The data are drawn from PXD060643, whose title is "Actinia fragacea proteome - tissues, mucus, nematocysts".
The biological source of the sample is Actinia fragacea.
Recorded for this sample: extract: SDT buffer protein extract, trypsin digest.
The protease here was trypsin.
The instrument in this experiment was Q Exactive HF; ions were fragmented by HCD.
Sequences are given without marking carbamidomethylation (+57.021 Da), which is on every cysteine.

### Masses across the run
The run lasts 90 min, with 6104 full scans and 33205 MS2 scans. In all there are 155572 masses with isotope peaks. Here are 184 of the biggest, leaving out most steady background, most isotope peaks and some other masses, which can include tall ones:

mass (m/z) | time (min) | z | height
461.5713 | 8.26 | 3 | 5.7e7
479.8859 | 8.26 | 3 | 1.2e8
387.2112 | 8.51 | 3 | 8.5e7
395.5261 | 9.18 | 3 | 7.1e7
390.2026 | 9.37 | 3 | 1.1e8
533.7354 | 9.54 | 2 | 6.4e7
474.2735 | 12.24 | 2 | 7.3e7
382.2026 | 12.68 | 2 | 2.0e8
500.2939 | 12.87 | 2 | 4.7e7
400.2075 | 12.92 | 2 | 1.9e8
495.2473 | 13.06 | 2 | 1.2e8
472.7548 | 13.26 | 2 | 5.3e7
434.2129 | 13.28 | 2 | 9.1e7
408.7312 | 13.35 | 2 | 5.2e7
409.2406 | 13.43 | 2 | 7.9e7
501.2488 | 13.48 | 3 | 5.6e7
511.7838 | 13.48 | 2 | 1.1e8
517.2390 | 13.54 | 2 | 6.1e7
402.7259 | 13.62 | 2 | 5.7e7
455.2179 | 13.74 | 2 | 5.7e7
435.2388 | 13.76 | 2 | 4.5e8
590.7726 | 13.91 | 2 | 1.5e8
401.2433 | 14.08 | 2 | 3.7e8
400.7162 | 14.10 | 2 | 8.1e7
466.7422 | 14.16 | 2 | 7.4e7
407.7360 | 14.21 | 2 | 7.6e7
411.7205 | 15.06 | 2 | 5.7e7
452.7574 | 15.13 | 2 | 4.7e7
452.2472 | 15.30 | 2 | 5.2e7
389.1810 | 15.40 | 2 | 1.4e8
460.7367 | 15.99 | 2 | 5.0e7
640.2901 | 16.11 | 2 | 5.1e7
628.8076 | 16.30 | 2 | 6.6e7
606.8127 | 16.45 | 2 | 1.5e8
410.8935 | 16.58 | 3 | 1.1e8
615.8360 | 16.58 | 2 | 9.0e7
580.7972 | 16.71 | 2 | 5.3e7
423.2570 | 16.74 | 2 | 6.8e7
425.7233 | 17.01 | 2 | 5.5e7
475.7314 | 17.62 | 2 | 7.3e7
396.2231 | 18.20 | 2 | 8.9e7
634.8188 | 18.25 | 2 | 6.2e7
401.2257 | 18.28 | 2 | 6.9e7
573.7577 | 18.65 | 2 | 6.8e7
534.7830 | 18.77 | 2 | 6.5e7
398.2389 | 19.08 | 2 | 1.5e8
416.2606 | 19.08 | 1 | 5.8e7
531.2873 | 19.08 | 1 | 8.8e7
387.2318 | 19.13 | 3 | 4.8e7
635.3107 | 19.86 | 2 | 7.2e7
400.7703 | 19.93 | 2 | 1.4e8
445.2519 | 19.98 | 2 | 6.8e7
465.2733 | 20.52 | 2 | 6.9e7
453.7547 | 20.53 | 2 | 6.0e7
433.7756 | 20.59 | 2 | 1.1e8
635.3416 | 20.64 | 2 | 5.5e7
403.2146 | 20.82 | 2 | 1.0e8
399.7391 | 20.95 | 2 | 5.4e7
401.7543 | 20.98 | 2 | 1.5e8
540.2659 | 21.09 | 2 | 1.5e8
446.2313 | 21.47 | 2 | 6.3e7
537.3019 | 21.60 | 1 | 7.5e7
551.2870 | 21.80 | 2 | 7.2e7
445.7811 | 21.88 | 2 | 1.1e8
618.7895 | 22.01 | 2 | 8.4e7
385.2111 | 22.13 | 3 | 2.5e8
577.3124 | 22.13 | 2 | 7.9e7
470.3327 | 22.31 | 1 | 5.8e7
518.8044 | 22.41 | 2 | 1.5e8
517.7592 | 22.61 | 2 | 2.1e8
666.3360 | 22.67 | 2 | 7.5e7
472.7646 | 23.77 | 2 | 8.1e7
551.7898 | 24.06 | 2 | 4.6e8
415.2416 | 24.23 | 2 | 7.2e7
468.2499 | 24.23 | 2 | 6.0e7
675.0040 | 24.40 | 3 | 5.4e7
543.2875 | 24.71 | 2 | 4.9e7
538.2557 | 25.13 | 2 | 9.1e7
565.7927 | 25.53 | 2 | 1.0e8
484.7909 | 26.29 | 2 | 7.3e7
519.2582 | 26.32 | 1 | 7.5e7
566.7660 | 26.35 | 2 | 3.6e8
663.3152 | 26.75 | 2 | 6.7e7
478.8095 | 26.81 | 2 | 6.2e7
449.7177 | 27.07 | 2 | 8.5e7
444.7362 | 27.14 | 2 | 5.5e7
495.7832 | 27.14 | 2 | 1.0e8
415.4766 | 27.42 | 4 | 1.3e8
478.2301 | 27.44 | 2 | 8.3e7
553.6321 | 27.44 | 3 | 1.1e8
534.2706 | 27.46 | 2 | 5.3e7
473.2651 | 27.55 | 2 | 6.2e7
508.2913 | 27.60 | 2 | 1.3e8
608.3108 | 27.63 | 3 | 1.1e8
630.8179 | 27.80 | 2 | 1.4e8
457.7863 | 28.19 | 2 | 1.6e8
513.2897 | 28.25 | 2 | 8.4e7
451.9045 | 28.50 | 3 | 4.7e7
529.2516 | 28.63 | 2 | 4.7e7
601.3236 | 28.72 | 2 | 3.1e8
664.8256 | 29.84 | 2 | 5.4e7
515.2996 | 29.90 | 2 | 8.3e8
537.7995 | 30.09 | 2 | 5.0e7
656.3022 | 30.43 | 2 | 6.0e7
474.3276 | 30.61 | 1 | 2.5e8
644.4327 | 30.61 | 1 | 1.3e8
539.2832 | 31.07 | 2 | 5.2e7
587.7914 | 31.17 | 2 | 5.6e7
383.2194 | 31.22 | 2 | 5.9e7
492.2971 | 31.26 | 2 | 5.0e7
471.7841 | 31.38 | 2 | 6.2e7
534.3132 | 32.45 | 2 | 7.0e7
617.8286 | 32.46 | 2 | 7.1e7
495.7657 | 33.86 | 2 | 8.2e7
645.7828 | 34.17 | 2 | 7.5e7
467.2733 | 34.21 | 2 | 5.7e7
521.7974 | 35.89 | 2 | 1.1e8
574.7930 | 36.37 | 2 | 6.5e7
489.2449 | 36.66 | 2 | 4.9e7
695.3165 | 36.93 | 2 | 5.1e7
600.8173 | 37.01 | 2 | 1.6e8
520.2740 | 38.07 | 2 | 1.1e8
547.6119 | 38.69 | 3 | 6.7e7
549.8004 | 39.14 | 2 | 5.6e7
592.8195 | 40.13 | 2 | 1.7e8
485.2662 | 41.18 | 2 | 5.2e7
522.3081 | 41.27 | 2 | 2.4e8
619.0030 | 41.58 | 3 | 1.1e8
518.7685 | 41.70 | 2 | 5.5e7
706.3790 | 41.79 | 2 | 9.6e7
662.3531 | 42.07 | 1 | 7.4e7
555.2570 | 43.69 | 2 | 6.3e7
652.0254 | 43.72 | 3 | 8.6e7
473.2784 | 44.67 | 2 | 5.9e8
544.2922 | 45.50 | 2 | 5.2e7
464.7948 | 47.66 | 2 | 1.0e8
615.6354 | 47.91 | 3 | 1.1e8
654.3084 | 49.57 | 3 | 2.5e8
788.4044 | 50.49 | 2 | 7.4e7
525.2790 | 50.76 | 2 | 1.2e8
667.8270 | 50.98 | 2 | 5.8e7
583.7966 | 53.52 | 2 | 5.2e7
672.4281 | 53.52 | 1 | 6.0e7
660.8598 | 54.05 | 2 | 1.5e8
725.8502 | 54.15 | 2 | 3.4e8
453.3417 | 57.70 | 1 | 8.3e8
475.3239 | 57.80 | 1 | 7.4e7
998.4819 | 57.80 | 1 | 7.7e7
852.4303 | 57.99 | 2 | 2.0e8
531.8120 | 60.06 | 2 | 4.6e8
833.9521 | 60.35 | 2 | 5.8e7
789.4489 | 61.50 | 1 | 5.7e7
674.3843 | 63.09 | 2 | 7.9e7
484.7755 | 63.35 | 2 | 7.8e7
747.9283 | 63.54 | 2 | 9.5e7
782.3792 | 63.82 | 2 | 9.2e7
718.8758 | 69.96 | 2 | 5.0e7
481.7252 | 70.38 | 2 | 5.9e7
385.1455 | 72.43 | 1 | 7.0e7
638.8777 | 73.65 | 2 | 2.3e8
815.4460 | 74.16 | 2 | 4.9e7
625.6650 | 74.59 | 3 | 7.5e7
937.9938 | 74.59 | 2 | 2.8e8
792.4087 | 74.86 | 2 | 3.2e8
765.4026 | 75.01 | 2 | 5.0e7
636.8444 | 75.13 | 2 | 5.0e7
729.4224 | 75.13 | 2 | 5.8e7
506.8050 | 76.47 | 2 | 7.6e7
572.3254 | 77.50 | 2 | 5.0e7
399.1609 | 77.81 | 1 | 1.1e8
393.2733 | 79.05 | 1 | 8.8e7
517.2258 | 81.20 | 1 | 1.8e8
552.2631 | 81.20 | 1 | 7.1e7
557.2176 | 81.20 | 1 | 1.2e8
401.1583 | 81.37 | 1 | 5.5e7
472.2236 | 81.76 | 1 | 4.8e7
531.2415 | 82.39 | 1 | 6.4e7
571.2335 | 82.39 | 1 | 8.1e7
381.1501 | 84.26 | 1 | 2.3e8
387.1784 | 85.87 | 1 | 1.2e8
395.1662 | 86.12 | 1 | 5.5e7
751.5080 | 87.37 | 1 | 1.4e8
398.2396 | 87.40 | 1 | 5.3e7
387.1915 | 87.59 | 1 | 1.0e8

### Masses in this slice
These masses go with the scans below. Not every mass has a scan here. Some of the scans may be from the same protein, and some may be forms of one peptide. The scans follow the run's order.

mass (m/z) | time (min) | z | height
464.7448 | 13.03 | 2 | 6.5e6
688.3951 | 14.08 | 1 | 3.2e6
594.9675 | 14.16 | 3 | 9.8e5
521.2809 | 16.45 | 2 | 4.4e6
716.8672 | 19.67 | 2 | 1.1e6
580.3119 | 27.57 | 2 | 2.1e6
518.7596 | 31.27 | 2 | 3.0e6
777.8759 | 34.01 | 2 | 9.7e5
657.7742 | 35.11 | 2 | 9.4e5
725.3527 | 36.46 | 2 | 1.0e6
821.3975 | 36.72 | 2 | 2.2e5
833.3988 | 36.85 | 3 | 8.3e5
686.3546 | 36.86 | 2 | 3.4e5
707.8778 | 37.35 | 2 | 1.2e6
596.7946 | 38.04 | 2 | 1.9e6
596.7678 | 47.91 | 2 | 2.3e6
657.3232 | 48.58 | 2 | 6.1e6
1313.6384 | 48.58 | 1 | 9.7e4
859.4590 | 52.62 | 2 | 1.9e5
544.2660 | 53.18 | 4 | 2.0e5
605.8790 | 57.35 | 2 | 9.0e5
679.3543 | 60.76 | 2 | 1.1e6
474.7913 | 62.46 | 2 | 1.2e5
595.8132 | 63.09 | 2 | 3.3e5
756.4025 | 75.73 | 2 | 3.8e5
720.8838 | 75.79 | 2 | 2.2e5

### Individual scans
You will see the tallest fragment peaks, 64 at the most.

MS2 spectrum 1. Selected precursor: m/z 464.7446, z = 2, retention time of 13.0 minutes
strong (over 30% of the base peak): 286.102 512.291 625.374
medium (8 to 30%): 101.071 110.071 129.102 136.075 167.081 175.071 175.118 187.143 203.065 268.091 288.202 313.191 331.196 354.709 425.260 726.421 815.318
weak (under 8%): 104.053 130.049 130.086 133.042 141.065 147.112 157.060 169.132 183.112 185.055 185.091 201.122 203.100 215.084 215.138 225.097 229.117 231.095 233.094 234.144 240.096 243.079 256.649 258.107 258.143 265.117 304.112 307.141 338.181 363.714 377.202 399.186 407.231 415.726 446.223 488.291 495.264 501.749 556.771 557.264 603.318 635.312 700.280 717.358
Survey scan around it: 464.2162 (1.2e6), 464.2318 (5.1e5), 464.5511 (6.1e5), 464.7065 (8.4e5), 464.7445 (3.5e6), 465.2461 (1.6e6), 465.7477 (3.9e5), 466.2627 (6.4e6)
Labelled peaks: -
Leading candidate: not identified

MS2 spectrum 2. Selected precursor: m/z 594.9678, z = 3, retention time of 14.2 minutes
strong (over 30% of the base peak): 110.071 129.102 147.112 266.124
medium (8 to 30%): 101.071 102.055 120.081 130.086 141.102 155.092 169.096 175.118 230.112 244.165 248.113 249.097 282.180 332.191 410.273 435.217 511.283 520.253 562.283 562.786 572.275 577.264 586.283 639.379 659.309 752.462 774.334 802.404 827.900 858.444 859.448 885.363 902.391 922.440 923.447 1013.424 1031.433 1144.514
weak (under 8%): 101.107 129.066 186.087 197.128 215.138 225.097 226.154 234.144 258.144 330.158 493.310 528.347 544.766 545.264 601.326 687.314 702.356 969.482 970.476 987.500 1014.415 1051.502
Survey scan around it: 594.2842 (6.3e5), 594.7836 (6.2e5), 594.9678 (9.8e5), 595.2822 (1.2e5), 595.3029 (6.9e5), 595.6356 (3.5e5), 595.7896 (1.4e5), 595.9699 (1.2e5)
Labelled peaks: 110.071 = imm H, 129.102 = y1-H2O, 147.112 = y1, 639.379 = b6, 169.096 = internal PA, 101.071 = imm Q, 1031.433 = y9, 130.086 = y1-NH3, 659.309 = y6, 774.334 = y7, 435.217 = y4, 902.391 = y8, 102.055 = imm E, 827.900 = y15++, 1144.514 = y10, 282.180 = internal PAL, 752.462 = b7, 885.363 = y8-NH3, 141.102 = internal PA-CO, 572.275 = y5, 230.112 = internal TQ, 1013.424 = y9-H2O, 410.273 = b4, 511.283 = internal PALTQ, 226.154 = b2, 101.107 = a1, 234.144 = y2, 1014.415 = y9-NH3, 225.097 = internal SH, 197.128 = b4-NH3++, 215.138 = internal LT, 330.158 = y6++, 687.314 = y12++, 493.310 = b5-H2O
Leading candidate: KPALTQIEQDSHSNSK
Estimated confidence: 0.99
From: Neprilysin-like (LOC116290885, A0A6P8HBR9, Actinia tenebrosa)

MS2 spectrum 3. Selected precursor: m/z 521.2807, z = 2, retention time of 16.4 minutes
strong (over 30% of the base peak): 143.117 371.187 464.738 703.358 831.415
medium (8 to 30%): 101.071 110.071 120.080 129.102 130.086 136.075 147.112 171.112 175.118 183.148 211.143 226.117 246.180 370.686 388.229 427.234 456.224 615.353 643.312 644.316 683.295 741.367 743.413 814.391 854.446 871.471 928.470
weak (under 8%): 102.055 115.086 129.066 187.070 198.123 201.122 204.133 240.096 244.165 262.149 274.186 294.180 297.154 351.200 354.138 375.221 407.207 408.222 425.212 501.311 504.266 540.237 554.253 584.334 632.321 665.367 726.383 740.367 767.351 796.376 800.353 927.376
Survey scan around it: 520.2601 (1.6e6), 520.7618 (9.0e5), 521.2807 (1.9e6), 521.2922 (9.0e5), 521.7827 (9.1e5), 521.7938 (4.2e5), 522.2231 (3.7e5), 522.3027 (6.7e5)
Labelled peaks: 464.738 = y8++, 703.358 = y6, 831.415 = y7, 129.102 = y1-H2O, 147.112 = y1, 246.180 = y2, 101.071 = imm Q, 226.117 = internal PQ, 928.470 = y8, 456.224 = y8-NH3++, 183.148 = a2, 814.391 = y7-NH3, 130.086 = y1-NH3, 211.143 = b2, 683.295 = internal PQAQEE, 407.207 = y7-H2O++, 198.123 = internal PQ-CO, 632.321 = y5, 297.154 = internal PQA, 504.266 = y4, 796.376 = b7, 102.055 = imm E, 554.253 = internal PQAQE, 375.221 = y3, 425.212 = internal PQAQ
Leading candidate: LPQAQEEVK
Estimated confidence: 0.99
From: Sorting nexin-2 (LOC116297462, A0A6P8IA27, Actinia tenebrosa)

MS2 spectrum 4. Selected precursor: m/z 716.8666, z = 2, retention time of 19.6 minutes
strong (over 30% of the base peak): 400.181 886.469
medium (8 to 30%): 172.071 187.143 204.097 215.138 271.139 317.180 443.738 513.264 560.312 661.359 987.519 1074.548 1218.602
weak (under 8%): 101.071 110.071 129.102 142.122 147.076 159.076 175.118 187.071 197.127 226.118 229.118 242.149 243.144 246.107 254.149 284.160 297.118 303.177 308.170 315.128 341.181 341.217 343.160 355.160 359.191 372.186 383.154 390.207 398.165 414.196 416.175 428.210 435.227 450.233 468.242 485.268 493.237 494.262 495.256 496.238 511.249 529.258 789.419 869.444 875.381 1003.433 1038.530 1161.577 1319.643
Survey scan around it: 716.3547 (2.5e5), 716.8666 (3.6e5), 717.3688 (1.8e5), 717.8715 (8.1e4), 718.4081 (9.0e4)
Labelled peaks: 886.469 = y8, 1218.602 = y12, 443.738 = y8++, 1074.548 = y10, 987.519 = y9, 187.143 = a2, 661.359 = y6, 215.138 = b2, 560.312 = y5, 254.149 = b3-H2O, 390.207 = y3, 226.118 = internal PQ, 175.118 = y1, 1161.577 = y11, 303.177 = y2, 359.191 = b4, 789.419 = y7, 529.258 = b6-H2O, 197.127 = b2-H2O, 428.210 = b5-H2O, 1319.643 = y13, 494.262 = y9++, 414.196 = internal STPQ, 159.076 = internal TG, 341.181 = b4-H2O, 246.107 = internal TGS, 869.444 = y8-NH3, 101.071 = imm Q, 435.227 = y8-NH3++
Leading candidate: LTGSSTPQTGLSQR
Estimated confidence: 0.90
From: Dynactin subunit 2-B-like (LOC116301145, A0A6P8IH23, Actinia tenebrosa)

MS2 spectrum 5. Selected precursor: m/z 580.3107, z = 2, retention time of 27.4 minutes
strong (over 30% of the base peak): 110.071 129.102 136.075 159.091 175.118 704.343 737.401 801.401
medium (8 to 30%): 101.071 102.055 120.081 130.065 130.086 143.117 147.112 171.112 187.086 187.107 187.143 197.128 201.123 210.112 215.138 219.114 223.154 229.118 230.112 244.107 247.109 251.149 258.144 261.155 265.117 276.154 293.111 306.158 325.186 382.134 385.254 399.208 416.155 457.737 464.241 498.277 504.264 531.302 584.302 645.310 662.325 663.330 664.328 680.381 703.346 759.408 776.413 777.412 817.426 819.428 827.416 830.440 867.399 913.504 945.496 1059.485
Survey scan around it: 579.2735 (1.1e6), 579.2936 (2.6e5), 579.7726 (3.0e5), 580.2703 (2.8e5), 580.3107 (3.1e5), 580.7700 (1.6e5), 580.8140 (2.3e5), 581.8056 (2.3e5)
Labelled peaks: 129.102 = y1-H2O, 704.343 = y6, 101.071 = imm Q, 147.112 = y1, 817.426 = y7, 187.143 = a2, 197.128 = b2-H2O, 215.138 = b2, 130.086 = y1-NH3, 102.055 = imm E, 325.186 = b3-H2O, 504.264 = y4, 258.144 = y2-H2O, 464.241 = y8-H2O++, 276.154 = y2
Leading candidate: LTQLAEVEEK
Estimated confidence: 0.99
From: Sorting nexin-2 (LOC116297462, A0A6P8IA27, Actinia tenebrosa)

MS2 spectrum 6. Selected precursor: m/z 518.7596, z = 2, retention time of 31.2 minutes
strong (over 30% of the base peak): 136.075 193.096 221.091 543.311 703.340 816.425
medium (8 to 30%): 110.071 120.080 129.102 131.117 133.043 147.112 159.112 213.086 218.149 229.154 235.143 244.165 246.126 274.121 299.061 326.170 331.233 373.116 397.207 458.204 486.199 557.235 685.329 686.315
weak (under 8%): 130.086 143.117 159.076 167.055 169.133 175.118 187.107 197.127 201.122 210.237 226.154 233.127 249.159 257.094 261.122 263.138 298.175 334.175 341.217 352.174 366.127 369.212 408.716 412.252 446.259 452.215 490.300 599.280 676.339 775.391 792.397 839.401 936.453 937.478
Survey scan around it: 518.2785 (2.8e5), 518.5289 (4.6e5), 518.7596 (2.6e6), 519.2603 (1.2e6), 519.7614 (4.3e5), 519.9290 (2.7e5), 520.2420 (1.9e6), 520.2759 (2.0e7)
Labelled peaks: 193.096 = a2, 543.311 = y5, 136.075 = imm Y, 703.340 = y6, 221.091 = b2, 816.425 = y7, 129.102 = y1-H2O, 147.112 = y1, 331.233 = y3, 486.199 = internal ICPD, 274.121 = internal IC, 373.116 = internal CPD, 326.170 = internal PDI, 133.043 = imm C(cam), 213.086 = internal PD, 686.315 = y6-NH3, 218.149 = y2, 397.207 = internal PDIA, 685.329 = y6-H2O, 246.126 = internal IC-CO, 446.259 = y4, 334.175 = b3, 130.086 = y1-NH3, 201.122 = y2-NH3, 352.174 = y6++, 408.716 = y7++
Leading candidate: GYICPDIAK
Estimated confidence: 0.99
From: Actin-related protein 3 (LOC116306201, A0A6P8J1Y2, Actinia tenebrosa)

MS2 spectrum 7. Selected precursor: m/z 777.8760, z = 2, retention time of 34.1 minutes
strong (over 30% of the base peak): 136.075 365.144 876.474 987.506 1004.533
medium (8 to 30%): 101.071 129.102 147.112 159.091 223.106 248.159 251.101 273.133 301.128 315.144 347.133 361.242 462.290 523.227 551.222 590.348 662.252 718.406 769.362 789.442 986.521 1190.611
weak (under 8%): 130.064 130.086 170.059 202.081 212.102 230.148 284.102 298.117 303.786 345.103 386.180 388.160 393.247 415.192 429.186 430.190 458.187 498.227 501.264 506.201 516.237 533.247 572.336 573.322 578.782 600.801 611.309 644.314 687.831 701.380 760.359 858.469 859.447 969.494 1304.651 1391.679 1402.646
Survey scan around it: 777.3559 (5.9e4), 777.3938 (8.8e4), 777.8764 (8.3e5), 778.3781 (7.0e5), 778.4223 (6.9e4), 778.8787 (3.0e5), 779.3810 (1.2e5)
Labelled peaks: 876.474 = y8, 136.075 = imm Y, 1004.533 = y9, 365.144 = b3, 987.506 = y9-NH3, 1190.611 = y10, 248.159 = y2, 789.442 = y7, 273.133 = internal NW-CO, 159.091 = imm W, 462.290 = y4, 523.227 = a4, 718.406 = y6, 347.133 = b3-H2O, 251.101 = b2, 590.348 = y5, 551.222 = b4, 147.112 = y1, 223.106 = a2, 361.242 = y3, 301.128 = internal NW, 129.102 = y1-H2O, 986.521 = y9-H2O, 315.144 = internal WQ, 769.362 = precursor-NH3++, 662.252 = b5-NH3, 101.071 = imm Q, 701.380 = y6-NH3, 1304.651 = y11, 858.469 = y8-H2O, 573.322 = y5-NH3, 230.148 = y2-H2O, 388.160 = internal SNW, 859.447 = y8-NH3, 130.086 = y1-NH3, 415.192 = internal QSAQ, 202.081 = internal SN, 429.186 = internal NWQ, 572.336 = y5-H2O, 1391.679 = y12, 644.314 = y11-NH3++, 687.831 = y12-NH3++
Leading candidate: YSNWQSAQQTLTK
Estimated confidence: 0.99
From: Sorting nexin-2 (LOC116297462, A0A6P8IA27, Actinia tenebrosa)

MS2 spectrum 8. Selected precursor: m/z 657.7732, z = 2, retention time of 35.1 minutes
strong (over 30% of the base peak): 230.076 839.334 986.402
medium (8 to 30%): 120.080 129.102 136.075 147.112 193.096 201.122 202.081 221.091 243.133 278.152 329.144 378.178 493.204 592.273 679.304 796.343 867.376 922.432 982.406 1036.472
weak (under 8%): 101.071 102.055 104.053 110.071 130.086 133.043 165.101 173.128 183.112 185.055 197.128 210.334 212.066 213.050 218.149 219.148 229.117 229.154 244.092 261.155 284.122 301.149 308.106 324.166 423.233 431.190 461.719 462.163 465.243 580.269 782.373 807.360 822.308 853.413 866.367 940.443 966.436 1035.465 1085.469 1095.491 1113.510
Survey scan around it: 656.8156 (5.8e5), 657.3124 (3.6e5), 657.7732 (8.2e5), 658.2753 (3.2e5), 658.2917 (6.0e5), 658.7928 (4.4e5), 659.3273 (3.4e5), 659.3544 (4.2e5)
Labelled peaks: 230.076 = b2, 986.402 = y8, 839.334 = y7, 679.304 = y6, 120.080 = imm F, 329.144 = b3, 493.204 = y4, 147.112 = y1, 378.178 = y3, 129.102 = y1-H2O, 202.081 = a2, 592.273 = y5, 201.122 = y2-NH3, 213.050 = b2-NH3, 212.066 = b2-H2O, 301.149 = a3, 1085.469 = y9, 130.086 = y1-NH3, 822.308 = y7-NH3, 218.149 = y2, 133.043 = imm C(cam), 308.106 = internal FC, 462.163 = internal CSVD
Leading candidate: DNVFCSVDCAK
Estimated confidence: 0.99
From: Testin-like isoform X1 (LOC116301239, A0A6P8IH80, Actinia tenebrosa)

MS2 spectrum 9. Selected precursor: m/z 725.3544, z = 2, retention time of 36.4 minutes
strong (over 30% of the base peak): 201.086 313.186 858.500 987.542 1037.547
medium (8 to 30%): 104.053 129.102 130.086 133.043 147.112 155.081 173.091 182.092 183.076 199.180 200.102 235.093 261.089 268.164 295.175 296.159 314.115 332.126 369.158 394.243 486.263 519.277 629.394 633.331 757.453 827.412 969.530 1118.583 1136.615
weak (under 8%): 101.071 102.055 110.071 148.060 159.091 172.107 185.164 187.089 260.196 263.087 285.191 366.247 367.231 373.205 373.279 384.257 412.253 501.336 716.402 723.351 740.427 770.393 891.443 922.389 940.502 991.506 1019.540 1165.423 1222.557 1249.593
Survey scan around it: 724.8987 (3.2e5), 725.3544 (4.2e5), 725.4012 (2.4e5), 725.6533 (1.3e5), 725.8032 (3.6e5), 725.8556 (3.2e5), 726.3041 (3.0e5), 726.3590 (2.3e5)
Labelled peaks: 201.086 = b2, 987.542 = y8, 858.500 = y7, 104.053 = imm M, 1118.583 = y9, 147.112 = y1, 314.115 = b3-H2O, 129.102 = y1-H2O, 332.126 = b3, 173.091 = a2, 757.453 = y6, 629.394 = y5, 183.076 = b2-H2O, 130.086 = y1-NH3, 969.530 = y8-H2O, 101.071 = imm Q, 260.196 = y2, 373.279 = y3, 501.336 = y4, 102.055 = a1, 740.427 = y6-NH3
Leading candidate: EAMMETQQQLIK
Estimated confidence: 0.99
From: Sorting nexin-2 (LOC116297462, A0A6P8IA27, Actinia tenebrosa)

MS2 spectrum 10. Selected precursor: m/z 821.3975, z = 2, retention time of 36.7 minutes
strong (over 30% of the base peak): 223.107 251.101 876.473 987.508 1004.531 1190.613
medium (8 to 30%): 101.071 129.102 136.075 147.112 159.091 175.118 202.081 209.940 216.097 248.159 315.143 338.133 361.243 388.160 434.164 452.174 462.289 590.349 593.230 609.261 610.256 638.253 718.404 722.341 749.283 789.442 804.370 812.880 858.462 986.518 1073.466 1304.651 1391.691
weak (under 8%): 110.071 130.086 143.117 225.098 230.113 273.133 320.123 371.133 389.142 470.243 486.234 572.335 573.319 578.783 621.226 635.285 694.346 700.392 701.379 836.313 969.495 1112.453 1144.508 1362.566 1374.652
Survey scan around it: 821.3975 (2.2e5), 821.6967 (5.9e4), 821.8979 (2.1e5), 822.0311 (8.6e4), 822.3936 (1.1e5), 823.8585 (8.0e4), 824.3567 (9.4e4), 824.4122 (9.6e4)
Relative to scan 7, this peptide measures about 87.04 Da heavier. Shared peaks include that scan's y5, y6, y7, y8, y9, y10, y11 and y12. Shifted by that mass: that scan's b4 to 638.253 (b5 here).
Labelled peaks: 876.473 = y8, 223.107 = a2, 1004.531 = y9, 251.101 = b2, 987.508 = y9-NH3, 1190.613 = y10, 789.442 = y7, 248.159 = y2, 159.091 = imm W, 462.289 = y4, 638.253 = b5, 718.404 = y6, 147.112 = y1, 812.880 = precursor-NH3++, 1391.691 = y12, 136.075 = imm Y, 590.349 = y5, 129.102 = y1-H2O, 986.518 = y9-H2O, 101.071 = imm Q, 361.243 = y3, 434.164 = b4-H2O, 1304.651 = y11, 338.133 = b3, 202.081 = internal SN, 388.160 = internal SNW, 749.283 = b6-NH3, 610.256 = a5, 452.174 = b4, 216.097 = internal QS, 315.143 = internal WQ, 858.462 = y8-H2O, 621.226 = b5-NH3, 573.319 = y5-NH3, 130.086 = y1-NH3, 1374.652 = y12-NH3, 701.379 = y6-NH3, 320.123 = b3-H2O, 230.113 = internal QT, 700.392 = y6-H2O, 836.313 = b7-NH3, 572.335 = y5-H2O
Leading candidate: SYSNWQSAQQTLTK
Estimated confidence: 0.99
From: Sorting nexin-2 (LOC116297462, A0A6P8IA27, Actinia tenebrosa)

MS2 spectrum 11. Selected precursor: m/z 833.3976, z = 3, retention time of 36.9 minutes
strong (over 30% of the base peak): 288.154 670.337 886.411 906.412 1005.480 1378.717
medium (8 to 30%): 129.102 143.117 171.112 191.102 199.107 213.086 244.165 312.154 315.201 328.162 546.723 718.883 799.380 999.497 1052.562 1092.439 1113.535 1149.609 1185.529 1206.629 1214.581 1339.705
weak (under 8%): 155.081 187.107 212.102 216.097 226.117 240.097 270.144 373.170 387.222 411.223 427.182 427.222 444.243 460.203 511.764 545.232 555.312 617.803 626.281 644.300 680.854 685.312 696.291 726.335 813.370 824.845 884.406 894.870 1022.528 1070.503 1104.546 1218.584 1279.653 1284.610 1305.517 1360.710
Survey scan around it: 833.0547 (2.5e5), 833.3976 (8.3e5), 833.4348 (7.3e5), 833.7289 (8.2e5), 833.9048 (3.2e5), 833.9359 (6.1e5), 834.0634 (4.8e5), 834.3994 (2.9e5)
Labelled peaks: 906.412 = b18-NH3++, 886.411 = y8, 670.337 = y6, 199.107 = b2-NH3, 1185.529 = b12, 1113.535 = y10, 244.165 = y2, 999.497 = y9, 129.102 = y1-H2O, 799.380 = y7, 1214.581 = y11, 328.162 = internal QGAA, 315.201 = y3, 427.182 = internal PEEA, 884.406 = b9, 813.370 = b8, 460.203 = b4, 1284.610 = b13, 685.312 = b6, 373.170 = internal KDE, 444.243 = y4, 1070.503 = b11
Leading candidate: SKDEPQGAASVDVTNLSEPEEAPK
Estimated confidence: 0.99
From: Sorting nexin-2 (LOC116297462, A0A6P8IA27, Actinia tenebrosa)

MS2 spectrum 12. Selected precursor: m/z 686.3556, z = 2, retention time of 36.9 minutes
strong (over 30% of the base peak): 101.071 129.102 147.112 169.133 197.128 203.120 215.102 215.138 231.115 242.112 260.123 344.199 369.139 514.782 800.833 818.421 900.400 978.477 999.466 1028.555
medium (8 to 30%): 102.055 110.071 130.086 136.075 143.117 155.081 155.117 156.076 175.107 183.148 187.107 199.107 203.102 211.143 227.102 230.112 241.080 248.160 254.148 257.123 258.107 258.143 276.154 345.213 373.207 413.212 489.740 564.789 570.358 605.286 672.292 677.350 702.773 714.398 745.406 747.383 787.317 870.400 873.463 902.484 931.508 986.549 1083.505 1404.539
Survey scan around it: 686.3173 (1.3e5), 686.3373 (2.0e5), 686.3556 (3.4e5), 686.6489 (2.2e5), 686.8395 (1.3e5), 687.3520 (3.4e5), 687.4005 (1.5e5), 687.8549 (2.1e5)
Labelled peaks: 147.112 = y1, 369.139 = b3-NH3, 129.102 = y1-H2O, 101.071 = a1, 130.086 = y1-NH3, 873.463 = y7, 677.350 = precursor-H2O++, 986.549 = y8, 745.406 = y6, 241.080 = b2-NH3, 276.154 = y2, 102.055 = imm E, 258.143 = y2-H2O, 373.207 = y6++, 258.107 = b2, 230.112 = a2
Leading candidate: QEQLQDLQLEK
Estimated confidence: 0.99
From: Dynactin subunit 2-B-like (LOC116301145, A0A6P8IH23, Actinia tenebrosa)

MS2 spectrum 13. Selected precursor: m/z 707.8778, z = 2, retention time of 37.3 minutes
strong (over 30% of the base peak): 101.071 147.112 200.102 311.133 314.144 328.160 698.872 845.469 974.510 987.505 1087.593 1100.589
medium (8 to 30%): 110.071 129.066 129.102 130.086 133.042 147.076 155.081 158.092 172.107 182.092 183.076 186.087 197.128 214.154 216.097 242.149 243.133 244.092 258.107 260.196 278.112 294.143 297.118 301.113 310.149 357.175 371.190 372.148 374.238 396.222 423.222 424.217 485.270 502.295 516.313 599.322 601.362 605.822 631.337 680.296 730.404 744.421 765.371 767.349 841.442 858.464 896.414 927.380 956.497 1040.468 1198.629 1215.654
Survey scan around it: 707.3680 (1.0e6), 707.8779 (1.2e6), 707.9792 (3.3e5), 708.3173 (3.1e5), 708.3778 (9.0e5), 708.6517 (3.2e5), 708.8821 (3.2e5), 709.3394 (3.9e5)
Labelled peaks: 101.071 = a1, 311.133 = b3-NH3, 974.510 = y8, 845.469 = y7, 698.872 = precursor-H2O++, 1087.593 = y9, 328.160 = b3, 200.102 = b2, 147.112 = y1, 631.337 = y5, 182.092 = b2-H2O, 129.102 = y1-H2O, 744.421 = y6, 130.086 = y1-NH3, 172.107 = a2, 260.196 = y2, 956.497 = y8-H2O, 516.313 = y4, 424.217 = b4-NH3, 310.149 = b3-H2O, 244.092 = internal DQ, 214.154 = internal QI-CO, 357.175 = internal LDQ, 183.076 = b2-NH3, 1198.629 = y10-NH3, 216.097 = internal DQ-CO, 1215.654 = y10, 372.148 = internal DQQ, 371.190 = internal QIE, 242.149 = internal QI, 243.133 = internal IE, 599.322 = y10-H2O++
Leading candidate: QAQIETLDQQLK
Estimated confidence: 0.99
From: Sorting nexin-2 (LOC116297462, A0A6P8IA27, Actinia tenebrosa)

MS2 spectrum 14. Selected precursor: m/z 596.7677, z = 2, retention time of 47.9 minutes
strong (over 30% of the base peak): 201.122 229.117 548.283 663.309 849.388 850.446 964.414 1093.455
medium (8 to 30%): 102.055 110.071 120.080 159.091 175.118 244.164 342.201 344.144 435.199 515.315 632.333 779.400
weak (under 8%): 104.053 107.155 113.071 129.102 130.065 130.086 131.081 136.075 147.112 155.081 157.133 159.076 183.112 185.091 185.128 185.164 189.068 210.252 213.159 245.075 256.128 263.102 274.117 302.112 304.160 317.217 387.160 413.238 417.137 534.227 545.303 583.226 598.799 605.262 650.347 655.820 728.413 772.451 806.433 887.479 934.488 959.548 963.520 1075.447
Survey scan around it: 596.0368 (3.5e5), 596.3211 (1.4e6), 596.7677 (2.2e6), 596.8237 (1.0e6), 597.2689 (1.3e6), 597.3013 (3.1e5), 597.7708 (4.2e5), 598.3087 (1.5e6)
Labelled peaks: 201.122 = a2, 964.414 = y7, 229.117 = b2, 849.388 = y6, 663.309 = y5, 548.283 = y4, 1093.455 = y8, 175.118 = y1, 159.091 = imm W, 344.144 = b3, 435.199 = y3, 102.055 = imm E, 1075.447 = y8-H2O, 274.117 = internal DW-CO, 417.137 = internal DWD, 304.160 = y2, 302.112 = internal DW, 245.075 = internal ED, 104.053 = imm M
Leading candidate: VEDWDLMER
Estimated confidence: 0.99
From: Actin-related protein 3 (LOC116306201, A0A6P8J1Y2, Actinia tenebrosa)

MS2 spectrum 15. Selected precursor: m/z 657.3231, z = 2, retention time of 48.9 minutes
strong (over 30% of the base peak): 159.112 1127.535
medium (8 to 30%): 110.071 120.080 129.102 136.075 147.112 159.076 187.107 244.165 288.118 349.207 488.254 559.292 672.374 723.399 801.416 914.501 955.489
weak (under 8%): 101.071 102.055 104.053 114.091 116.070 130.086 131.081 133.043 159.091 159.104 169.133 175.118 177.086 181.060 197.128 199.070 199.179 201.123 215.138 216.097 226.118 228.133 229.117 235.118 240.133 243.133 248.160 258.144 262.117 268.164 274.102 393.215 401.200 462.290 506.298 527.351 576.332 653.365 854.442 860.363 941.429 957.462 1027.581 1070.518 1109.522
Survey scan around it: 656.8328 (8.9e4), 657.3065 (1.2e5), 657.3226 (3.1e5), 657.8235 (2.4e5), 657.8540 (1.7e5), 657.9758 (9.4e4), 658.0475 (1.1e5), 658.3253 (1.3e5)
Labelled peaks: 159.112 = a2, 1127.535 = y10, 120.080 = imm F, 187.107 = b2, 723.399 = y6, 147.112 = y1, 129.102 = y1-H2O, 955.489 = y8, 349.207 = y3, 130.086 = y1-NH3, 576.332 = y5, 854.442 = y7, 1109.522 = y10-H2O, 197.128 = internal LT-H2O, 462.290 = y4, 1070.518 = y9, 215.138 = internal LT, 228.133 = internal NL, 248.160 = y2, 274.102 = internal GDT, 104.053 = imm M, 262.117 = internal FN, 226.118 = b3-H2O
Leading candidate: SVGDTMFNLTTK
Estimated confidence: 0.99
From: Sorting nexin-2 (LOC116297462, A0A6P8IA27, Actinia tenebrosa)

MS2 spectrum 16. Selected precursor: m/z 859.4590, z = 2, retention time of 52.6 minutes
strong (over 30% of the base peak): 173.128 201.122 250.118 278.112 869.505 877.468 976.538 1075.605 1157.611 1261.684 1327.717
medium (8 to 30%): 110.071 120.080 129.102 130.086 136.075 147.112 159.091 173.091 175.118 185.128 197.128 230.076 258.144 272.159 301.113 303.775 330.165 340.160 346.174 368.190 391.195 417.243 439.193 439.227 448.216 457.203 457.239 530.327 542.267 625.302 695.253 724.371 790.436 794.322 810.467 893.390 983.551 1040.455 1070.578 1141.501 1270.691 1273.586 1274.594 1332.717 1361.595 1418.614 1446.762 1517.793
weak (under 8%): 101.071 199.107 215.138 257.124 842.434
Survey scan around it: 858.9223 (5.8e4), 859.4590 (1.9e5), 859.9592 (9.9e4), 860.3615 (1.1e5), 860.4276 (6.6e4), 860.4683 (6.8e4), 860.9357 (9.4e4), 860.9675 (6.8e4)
Labelled peaks: 976.538 = y10, 877.468 = y9, 1261.684 = y12, 1075.605 = y11, 173.128 = a2, 201.122 = b2, 439.227 = b6-H2O, 790.436 = y8, 175.118 = y1, 625.302 = b7-H2O, 1446.762 = y15, 1517.793 = y16, 724.371 = b8-H2O, 173.091 = internal TA, 457.239 = b6, 159.091 = imm W, 1332.717 = y13, 368.190 = b5-H2O, 272.159 = b3, 257.124 = internal AGGA
Leading candidate: TVAGGAWVVSTTAAATVR
Estimated confidence: 0.99
From: 60S ribosomal protein L37a-like (LOC116303315, A0A6P8IR03, Actinia tenebrosa)

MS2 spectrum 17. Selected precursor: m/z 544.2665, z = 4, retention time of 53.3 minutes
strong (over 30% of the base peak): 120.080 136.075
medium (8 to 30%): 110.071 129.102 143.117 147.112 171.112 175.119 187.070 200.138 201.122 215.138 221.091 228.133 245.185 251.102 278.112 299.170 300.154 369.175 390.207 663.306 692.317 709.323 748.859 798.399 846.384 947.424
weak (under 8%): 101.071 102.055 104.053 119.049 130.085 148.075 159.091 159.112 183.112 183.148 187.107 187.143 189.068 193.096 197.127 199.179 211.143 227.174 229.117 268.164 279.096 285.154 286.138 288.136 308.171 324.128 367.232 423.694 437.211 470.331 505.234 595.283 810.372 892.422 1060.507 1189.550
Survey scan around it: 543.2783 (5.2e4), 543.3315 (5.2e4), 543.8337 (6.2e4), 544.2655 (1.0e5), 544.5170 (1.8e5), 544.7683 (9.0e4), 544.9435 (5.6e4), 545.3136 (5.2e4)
Labelled peaks: 136.075 = imm Y, 120.080 = imm F, 110.071 = imm H, 692.317 = y13++, 215.138 = internal IT, 390.207 = y4, 709.323 = y7, 228.133 = internal GGI, 143.117 = internal GI-CO, 748.859 = y14++, 175.119 = y1, 947.424 = y9, 846.384 = y8, 798.399 = y15++, 221.091 = b2, 171.112 = internal GI, 278.112 = b3, 288.136 = internal GMV, 189.068 = internal GM, 324.128 = internal GHE, 1060.507 = y10, 104.053 = imm M, 187.143 = internal IT-CO, 285.154 = internal GGIG, 102.055 = imm E, 595.283 = y11++, 193.096 = a2, 437.211 = internal IGHE, 197.127 = internal IT-H2O, 1189.550 = y11, 892.422 = y17++, 423.694 = y8++, 505.234 = y5, 308.171 = internal IGH
Leading candidate: YGGIGMVIGHEITHGFDGTGR
Estimated confidence: 0.99
From: Neprilysin-like (LOC116290885, A0A6P8HBR9, Actinia tenebrosa)

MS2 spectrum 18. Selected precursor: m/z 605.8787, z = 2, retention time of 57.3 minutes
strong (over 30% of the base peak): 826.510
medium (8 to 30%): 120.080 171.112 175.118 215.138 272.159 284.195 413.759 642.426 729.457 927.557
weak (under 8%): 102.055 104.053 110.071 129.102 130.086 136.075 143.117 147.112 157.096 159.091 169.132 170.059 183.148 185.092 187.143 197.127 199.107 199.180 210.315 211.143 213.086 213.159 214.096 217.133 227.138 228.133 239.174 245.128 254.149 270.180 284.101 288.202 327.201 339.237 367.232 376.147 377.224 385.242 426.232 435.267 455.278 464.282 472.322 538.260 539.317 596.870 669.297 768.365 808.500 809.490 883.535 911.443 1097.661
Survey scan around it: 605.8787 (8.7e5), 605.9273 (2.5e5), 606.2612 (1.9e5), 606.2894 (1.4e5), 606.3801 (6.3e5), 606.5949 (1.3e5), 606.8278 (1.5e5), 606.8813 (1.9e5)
Labelled peaks: 826.510 = y8, 729.457 = y7, 171.112 = b2, 413.759 = y8++, 927.557 = y9, 272.159 = internal GLT, 215.138 = internal LT, 284.195 = b3, 175.118 = y1, 642.426 = y6, 254.149 = internal GLT-H2O, 472.322 = y4, 385.242 = b4, 187.143 = internal LT-CO, 464.282 = y9++, 1097.661 = y11, 367.232 = b4-H2O, 426.232 = internal PSGIA, 185.092 = internal PS, 143.117 = a2, 197.127 = internal LT-H2O, 596.870 = precursor-H2O++, 809.490 = y8-NH3, 808.500 = y8-H2O, 157.096 = internal PS-CO, 288.202 = y2, 539.317 = internal PSGIAI, 199.107 = internal TP, 455.278 = y9-H2O++
Leading candidate: LGLTPSGIAIIR
Estimated confidence: 0.99
From: FERM domain-containing protein 5-like (LOC116294208, A0A6P8HMN5, Actinia tenebrosa)

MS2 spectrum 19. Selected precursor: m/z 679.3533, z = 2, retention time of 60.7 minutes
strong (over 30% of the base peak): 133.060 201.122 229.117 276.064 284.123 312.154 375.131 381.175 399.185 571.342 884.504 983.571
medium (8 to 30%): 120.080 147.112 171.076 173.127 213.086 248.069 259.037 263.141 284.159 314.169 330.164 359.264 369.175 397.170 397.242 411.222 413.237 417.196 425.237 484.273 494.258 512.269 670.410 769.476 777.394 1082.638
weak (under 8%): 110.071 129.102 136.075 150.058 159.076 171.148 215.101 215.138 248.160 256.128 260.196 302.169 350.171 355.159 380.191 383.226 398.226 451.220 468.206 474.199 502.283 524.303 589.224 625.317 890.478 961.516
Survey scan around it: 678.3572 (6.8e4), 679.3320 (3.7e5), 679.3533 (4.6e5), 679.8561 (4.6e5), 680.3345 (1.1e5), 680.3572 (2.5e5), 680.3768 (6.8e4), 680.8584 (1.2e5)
Labelled peaks: 276.064 = b2, 571.342 = y5, 312.154 = internal VPD, 983.571 = y9, 884.504 = y8, 375.131 = b3, 769.476 = y7, 670.410 = y6, 314.169 = internal VVD, 248.069 = a2, 1082.638 = y10, 425.237 = internal PDVI, 411.222 = internal DVVP, 413.237 = internal VVDV, 359.264 = y3, 147.112 = y1, 260.196 = y2, 589.224 = b5, 474.199 = b4, 129.102 = y1-H2O
Leading candidate: DCVVDVVPDVIK
Estimated confidence: 0.99
From: Dynactin subunit 2-B-like (LOC116301145, A0A6P8IH23, Actinia tenebrosa)

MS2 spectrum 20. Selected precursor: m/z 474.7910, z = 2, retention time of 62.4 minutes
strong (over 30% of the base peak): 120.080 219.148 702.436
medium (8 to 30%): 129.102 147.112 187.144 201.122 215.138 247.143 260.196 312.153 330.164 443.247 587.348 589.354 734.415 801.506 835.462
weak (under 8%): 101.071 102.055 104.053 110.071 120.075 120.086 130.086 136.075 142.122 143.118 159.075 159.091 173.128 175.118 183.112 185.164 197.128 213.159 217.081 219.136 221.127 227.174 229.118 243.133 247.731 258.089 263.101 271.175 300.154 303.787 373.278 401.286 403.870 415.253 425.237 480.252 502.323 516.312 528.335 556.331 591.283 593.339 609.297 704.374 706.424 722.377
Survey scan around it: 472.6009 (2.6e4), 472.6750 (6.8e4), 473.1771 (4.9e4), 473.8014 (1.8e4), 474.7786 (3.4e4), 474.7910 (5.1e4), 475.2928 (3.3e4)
Labelled peaks: 120.080 = imm F, 219.148 = a2, 702.436 = y6, 330.164 = internal LSE, 589.354 = y5, 443.247 = internal LSEL, 247.143 = b2, 260.196 = y2, 147.112 = y1, 201.122 = internal LS, 129.102 = y1-H2O, 312.153 = internal LSE-H2O, 215.138 = internal EL-CO, 801.506 = y7, 373.278 = y3, 173.128 = internal LS-CO, 130.086 = y1-NH3, 102.055 = imm E, 217.081 = internal SE, 243.133 = internal EL, 502.323 = y4, 227.174 = internal LL, 213.159 = internal VL, 185.164 = internal VL-CO, 183.112 = internal LS-H2O
Leading candidate: FVLSELLK
Estimated confidence: 0.99
From: Sorting nexin-2 (LOC116297462, A0A6P8IA27, Actinia tenebrosa)

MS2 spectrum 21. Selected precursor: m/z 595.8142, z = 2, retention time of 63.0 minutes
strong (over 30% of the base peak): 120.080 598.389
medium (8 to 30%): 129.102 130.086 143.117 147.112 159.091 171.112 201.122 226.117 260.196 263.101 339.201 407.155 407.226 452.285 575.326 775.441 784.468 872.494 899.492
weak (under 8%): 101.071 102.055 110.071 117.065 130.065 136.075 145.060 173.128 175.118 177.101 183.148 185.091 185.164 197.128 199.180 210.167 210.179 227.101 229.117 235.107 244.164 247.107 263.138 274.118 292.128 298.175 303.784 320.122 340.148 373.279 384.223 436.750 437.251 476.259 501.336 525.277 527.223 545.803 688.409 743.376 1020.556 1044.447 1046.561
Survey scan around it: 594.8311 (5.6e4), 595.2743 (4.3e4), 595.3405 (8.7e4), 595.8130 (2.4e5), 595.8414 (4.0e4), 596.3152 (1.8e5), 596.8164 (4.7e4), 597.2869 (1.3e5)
Labelled peaks: 120.080 = imm F, 598.389 = y5, 784.468 = y6, 159.091 = imm W, 899.492 = y7, 339.201 = internal PQI, 226.117 = internal PQ, 147.112 = y1, 130.086 = y1-NH3, 407.155 = b4, 263.101 = internal FD, 260.196 = y2, 129.102 = y1-H2O, 452.285 = internal PQII, 101.071 = imm Q, 117.065 = a2, 373.279 = y3, 292.128 = b3, 145.060 = b2, 274.118 = b3-H2O, 235.107 = internal FD-CO, 320.122 = internal GFD, 527.223 = internal DWPQ, 501.336 = y4, 1046.561 = y8, 384.223 = y6-NH3++, 525.277 = internal WPQI
Leading candidate: SGFDWPQIIK
Estimated confidence: 0.99
From: FERM domain-containing protein 5-like (LOC116294208, A0A6P8HMN5, Actinia tenebrosa)

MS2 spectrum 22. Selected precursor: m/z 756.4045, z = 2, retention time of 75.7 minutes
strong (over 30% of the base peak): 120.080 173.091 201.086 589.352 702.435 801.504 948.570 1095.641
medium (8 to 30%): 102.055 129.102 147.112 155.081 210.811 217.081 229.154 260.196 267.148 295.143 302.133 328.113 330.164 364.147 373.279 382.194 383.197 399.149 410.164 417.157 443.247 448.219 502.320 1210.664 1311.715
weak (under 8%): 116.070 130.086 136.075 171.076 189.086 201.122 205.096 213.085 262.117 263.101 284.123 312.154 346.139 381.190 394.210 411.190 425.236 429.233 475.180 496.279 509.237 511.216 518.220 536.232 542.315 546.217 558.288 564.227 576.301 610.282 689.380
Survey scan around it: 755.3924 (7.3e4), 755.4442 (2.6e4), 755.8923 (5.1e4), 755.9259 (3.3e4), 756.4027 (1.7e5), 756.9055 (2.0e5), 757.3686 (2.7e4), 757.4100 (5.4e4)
Relative to scan 20, the neutral mass is about 563.23 Da heavier. Recurring here: that scan's y1, y2, y3, y4, y5, y6 and y7.
Labelled peaks: 201.086 = b2, 173.091 = a2, 948.570 = y8, 702.435 = y6, 801.504 = y7, 120.080 = imm F, 589.352 = y5, 1095.641 = y9, 1311.715 = y11, 217.081 = internal TD, 330.164 = internal LSE, 147.112 = y1, 364.147 = internal TDF, 260.196 = y2, 102.055 = imm E, 1210.664 = y10, 373.279 = y3, 443.247 = internal LSEL, 502.320 = y4, 417.157 = b4, 302.133 = b3, 267.148 = internal FF-CO, 399.149 = b4-H2O, 129.102 = y1-H2O, 295.143 = internal FF, 312.154 = internal LSE-H2O, 394.210 = internal FFV, 130.086 = y1-NH3, 564.227 = b5, 511.216 = internal TDFF, 263.101 = internal DF, 536.232 = a5, 201.122 = internal LS, 546.217 = b5-H2O, 189.086 = internal TD-CO, 429.233 = internal VLSE, 346.139 = internal TDF-H2O, 509.237 = internal DFFV, 284.123 = b3-H2O
Leading candidate: AETDFFVLSELLK
Estimated confidence: 0.99
From: Sorting nexin-2 (LOC116297462, A0A6P8IA27, Actinia tenebrosa)

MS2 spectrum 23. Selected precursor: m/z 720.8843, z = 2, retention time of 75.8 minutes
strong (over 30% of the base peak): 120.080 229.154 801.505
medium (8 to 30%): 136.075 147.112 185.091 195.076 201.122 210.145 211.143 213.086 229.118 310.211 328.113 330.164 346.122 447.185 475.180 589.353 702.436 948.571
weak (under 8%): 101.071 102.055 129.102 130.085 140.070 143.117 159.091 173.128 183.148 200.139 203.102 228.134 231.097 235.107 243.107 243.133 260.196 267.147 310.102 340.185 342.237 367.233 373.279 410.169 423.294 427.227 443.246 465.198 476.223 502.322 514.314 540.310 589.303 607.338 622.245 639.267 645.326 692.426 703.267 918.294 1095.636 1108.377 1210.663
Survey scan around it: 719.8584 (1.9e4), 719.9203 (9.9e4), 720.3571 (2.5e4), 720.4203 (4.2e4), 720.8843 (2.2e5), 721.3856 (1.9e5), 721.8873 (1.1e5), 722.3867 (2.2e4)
Against scan 22, the neutral mass is about 71.04 Da lighter. Recurring here: scan 22's y3, y4, y5, y6, y7, y8, y9 and y10. Moved by the same mass: scan 22's b3 to 231.097 (b2 here), b4 to 346.122 (b3 here).
Labelled peaks: 120.080 = imm F, 801.505 = y7, 702.436 = y6, 948.571 = y8, 589.353 = y5, 328.113 = b3-H2O, 475.180 = b4-H2O, 346.122 = b3, 201.122 = internal LS, 330.164 = internal LSE, 147.112 = y1, 213.086 = b2-H2O, 1210.663 = y10, 373.279 = y3, 443.246 = internal LSEL, 129.102 = y1-H2O, 260.196 = y2, 622.245 = b5-H2O, 203.102 = a2, 502.322 = y4, 1095.636 = y9, 173.128 = internal LS-CO, 410.169 = internal DFF, 102.055 = a1, 243.133 = internal EL, 231.097 = b2, 130.085 = y1-NH3
Leading candidate: ETDFFVLSELLK
Estimated confidence: 0.99
From: Sorting nexin-2 (LOC116297462, A0A6P8IA27, Actinia tenebrosa)

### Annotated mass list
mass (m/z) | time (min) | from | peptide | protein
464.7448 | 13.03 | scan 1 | unlabelled | -
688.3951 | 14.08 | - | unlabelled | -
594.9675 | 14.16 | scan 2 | KPALTQIEQDSHSNSK | Neprilysin-like (A0A6P8HBR9)
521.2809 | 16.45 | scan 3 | LPQAQEEVK | Sorting nexin-2 (A0A6P8IA27)
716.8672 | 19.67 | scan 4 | LTGSSTPQTGLSQR | Dynactin subunit 2-B-like (A0A6P8IH23)
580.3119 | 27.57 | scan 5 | LTQLAEVEEK | Sorting nexin-2 (A0A6P8IA27)
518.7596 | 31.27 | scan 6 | GYICPDIAK | Actin-related protein 3 (A0A6P8J1Y2)
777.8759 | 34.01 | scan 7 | YSNWQSAQQTLTK | Sorting nexin-2 (A0A6P8IA27)
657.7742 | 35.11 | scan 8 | DNVFCSVDCAK | Testin-like isoform X1 (A0A6P8IH80)
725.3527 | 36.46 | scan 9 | EAMMETQQQLIK | Sorting nexin-2 (A0A6P8IA27)
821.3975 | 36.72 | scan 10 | SYSNWQSAQQTLTK | Sorting nexin-2 (A0A6P8IA27)
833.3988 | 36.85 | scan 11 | SKDEPQGAASVDVTNLSEPEEAPK | Sorting nexin-2 (A0A6P8IA27)
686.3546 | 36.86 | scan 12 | QEQLQDLQLEK | Dynactin subunit 2-B-like (A0A6P8IH23)
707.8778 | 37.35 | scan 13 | QAQIETLDQQLK | Sorting nexin-2 (A0A6P8IA27)
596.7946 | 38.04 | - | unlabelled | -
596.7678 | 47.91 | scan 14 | VEDWDLMER | Actin-related protein 3 (A0A6P8J1Y2)
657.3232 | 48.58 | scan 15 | SVGDTMFNLTTK | Sorting nexin-2 (A0A6P8IA27)
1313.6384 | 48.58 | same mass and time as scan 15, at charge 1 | SVGDTMFNLTTK | Sorting nexin-2 (A0A6P8IA27)
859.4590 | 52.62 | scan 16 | TVAGGAWVVSTTAAATVR | 60S ribosomal protein L37a-like (A0A6P8IR03)
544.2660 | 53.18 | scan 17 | YGGIGMVIGHEITHGFDGTGR | Neprilysin-like (A0A6P8HBR9)
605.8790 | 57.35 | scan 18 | LGLTPSGIAIIR | FERM domain-containing protein 5-like (A0A6P8HMN5)
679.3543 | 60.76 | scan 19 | DCVVDVVPDVIK | Dynactin subunit 2-B-like (A0A6P8IH23)
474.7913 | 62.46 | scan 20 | FVLSELLK | Sorting nexin-2 (A0A6P8IA27)
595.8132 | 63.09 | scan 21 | SGFDWPQIIK | FERM domain-containing protein 5-like (A0A6P8HMN5)
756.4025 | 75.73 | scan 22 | AETDFFVLSELLK | Sorting nexin-2 (A0A6P8IA27)
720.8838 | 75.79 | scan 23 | ETDFFVLSELLK | Sorting nexin-2 (A0A6P8IA27)

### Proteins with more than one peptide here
- Scans 2 and 17: 2 peptides of Neprilysin-like (LOC116290885, A0A6P8HBR9, Actinia tenebrosa). These scans cover residues 591-611 and 714-729 of its 763 residues.
- Scans 3, 5, 7, 9, 10, 11, 13, 15, 20, 22 and 23: 11 peptides of Sorting nexin-2 (LOC116297462, A0A6P8IA27, Actinia tenebrosa). These scans cover residues 68-91, 261-272, 284-295, 338-347, 356-368, 387-400, 417-425 and 469-480 of its 493 residues.
- Scans 4, 12 and 19: 3 peptides of Dynactin subunit 2-B-like (LOC116301145, A0A6P8IH23, Actinia tenebrosa). These scans cover residues 147-157, 164-177 and 319-330 of its 405 residues.
- Scans 6 and 14: 2 peptides of Actin-related protein 3 (LOC116306201, A0A6P8J1Y2, Actinia tenebrosa). These scans cover residues 83-91 and 232-240 of its 418 residues.
- Scans 18 and 21: 2 peptides of FERM domain-containing protein 5-like (LOC116294208, A0A6P8HMN5, Actinia tenebrosa). These scans cover residues 219-230 and 236-245 of its 505 residues.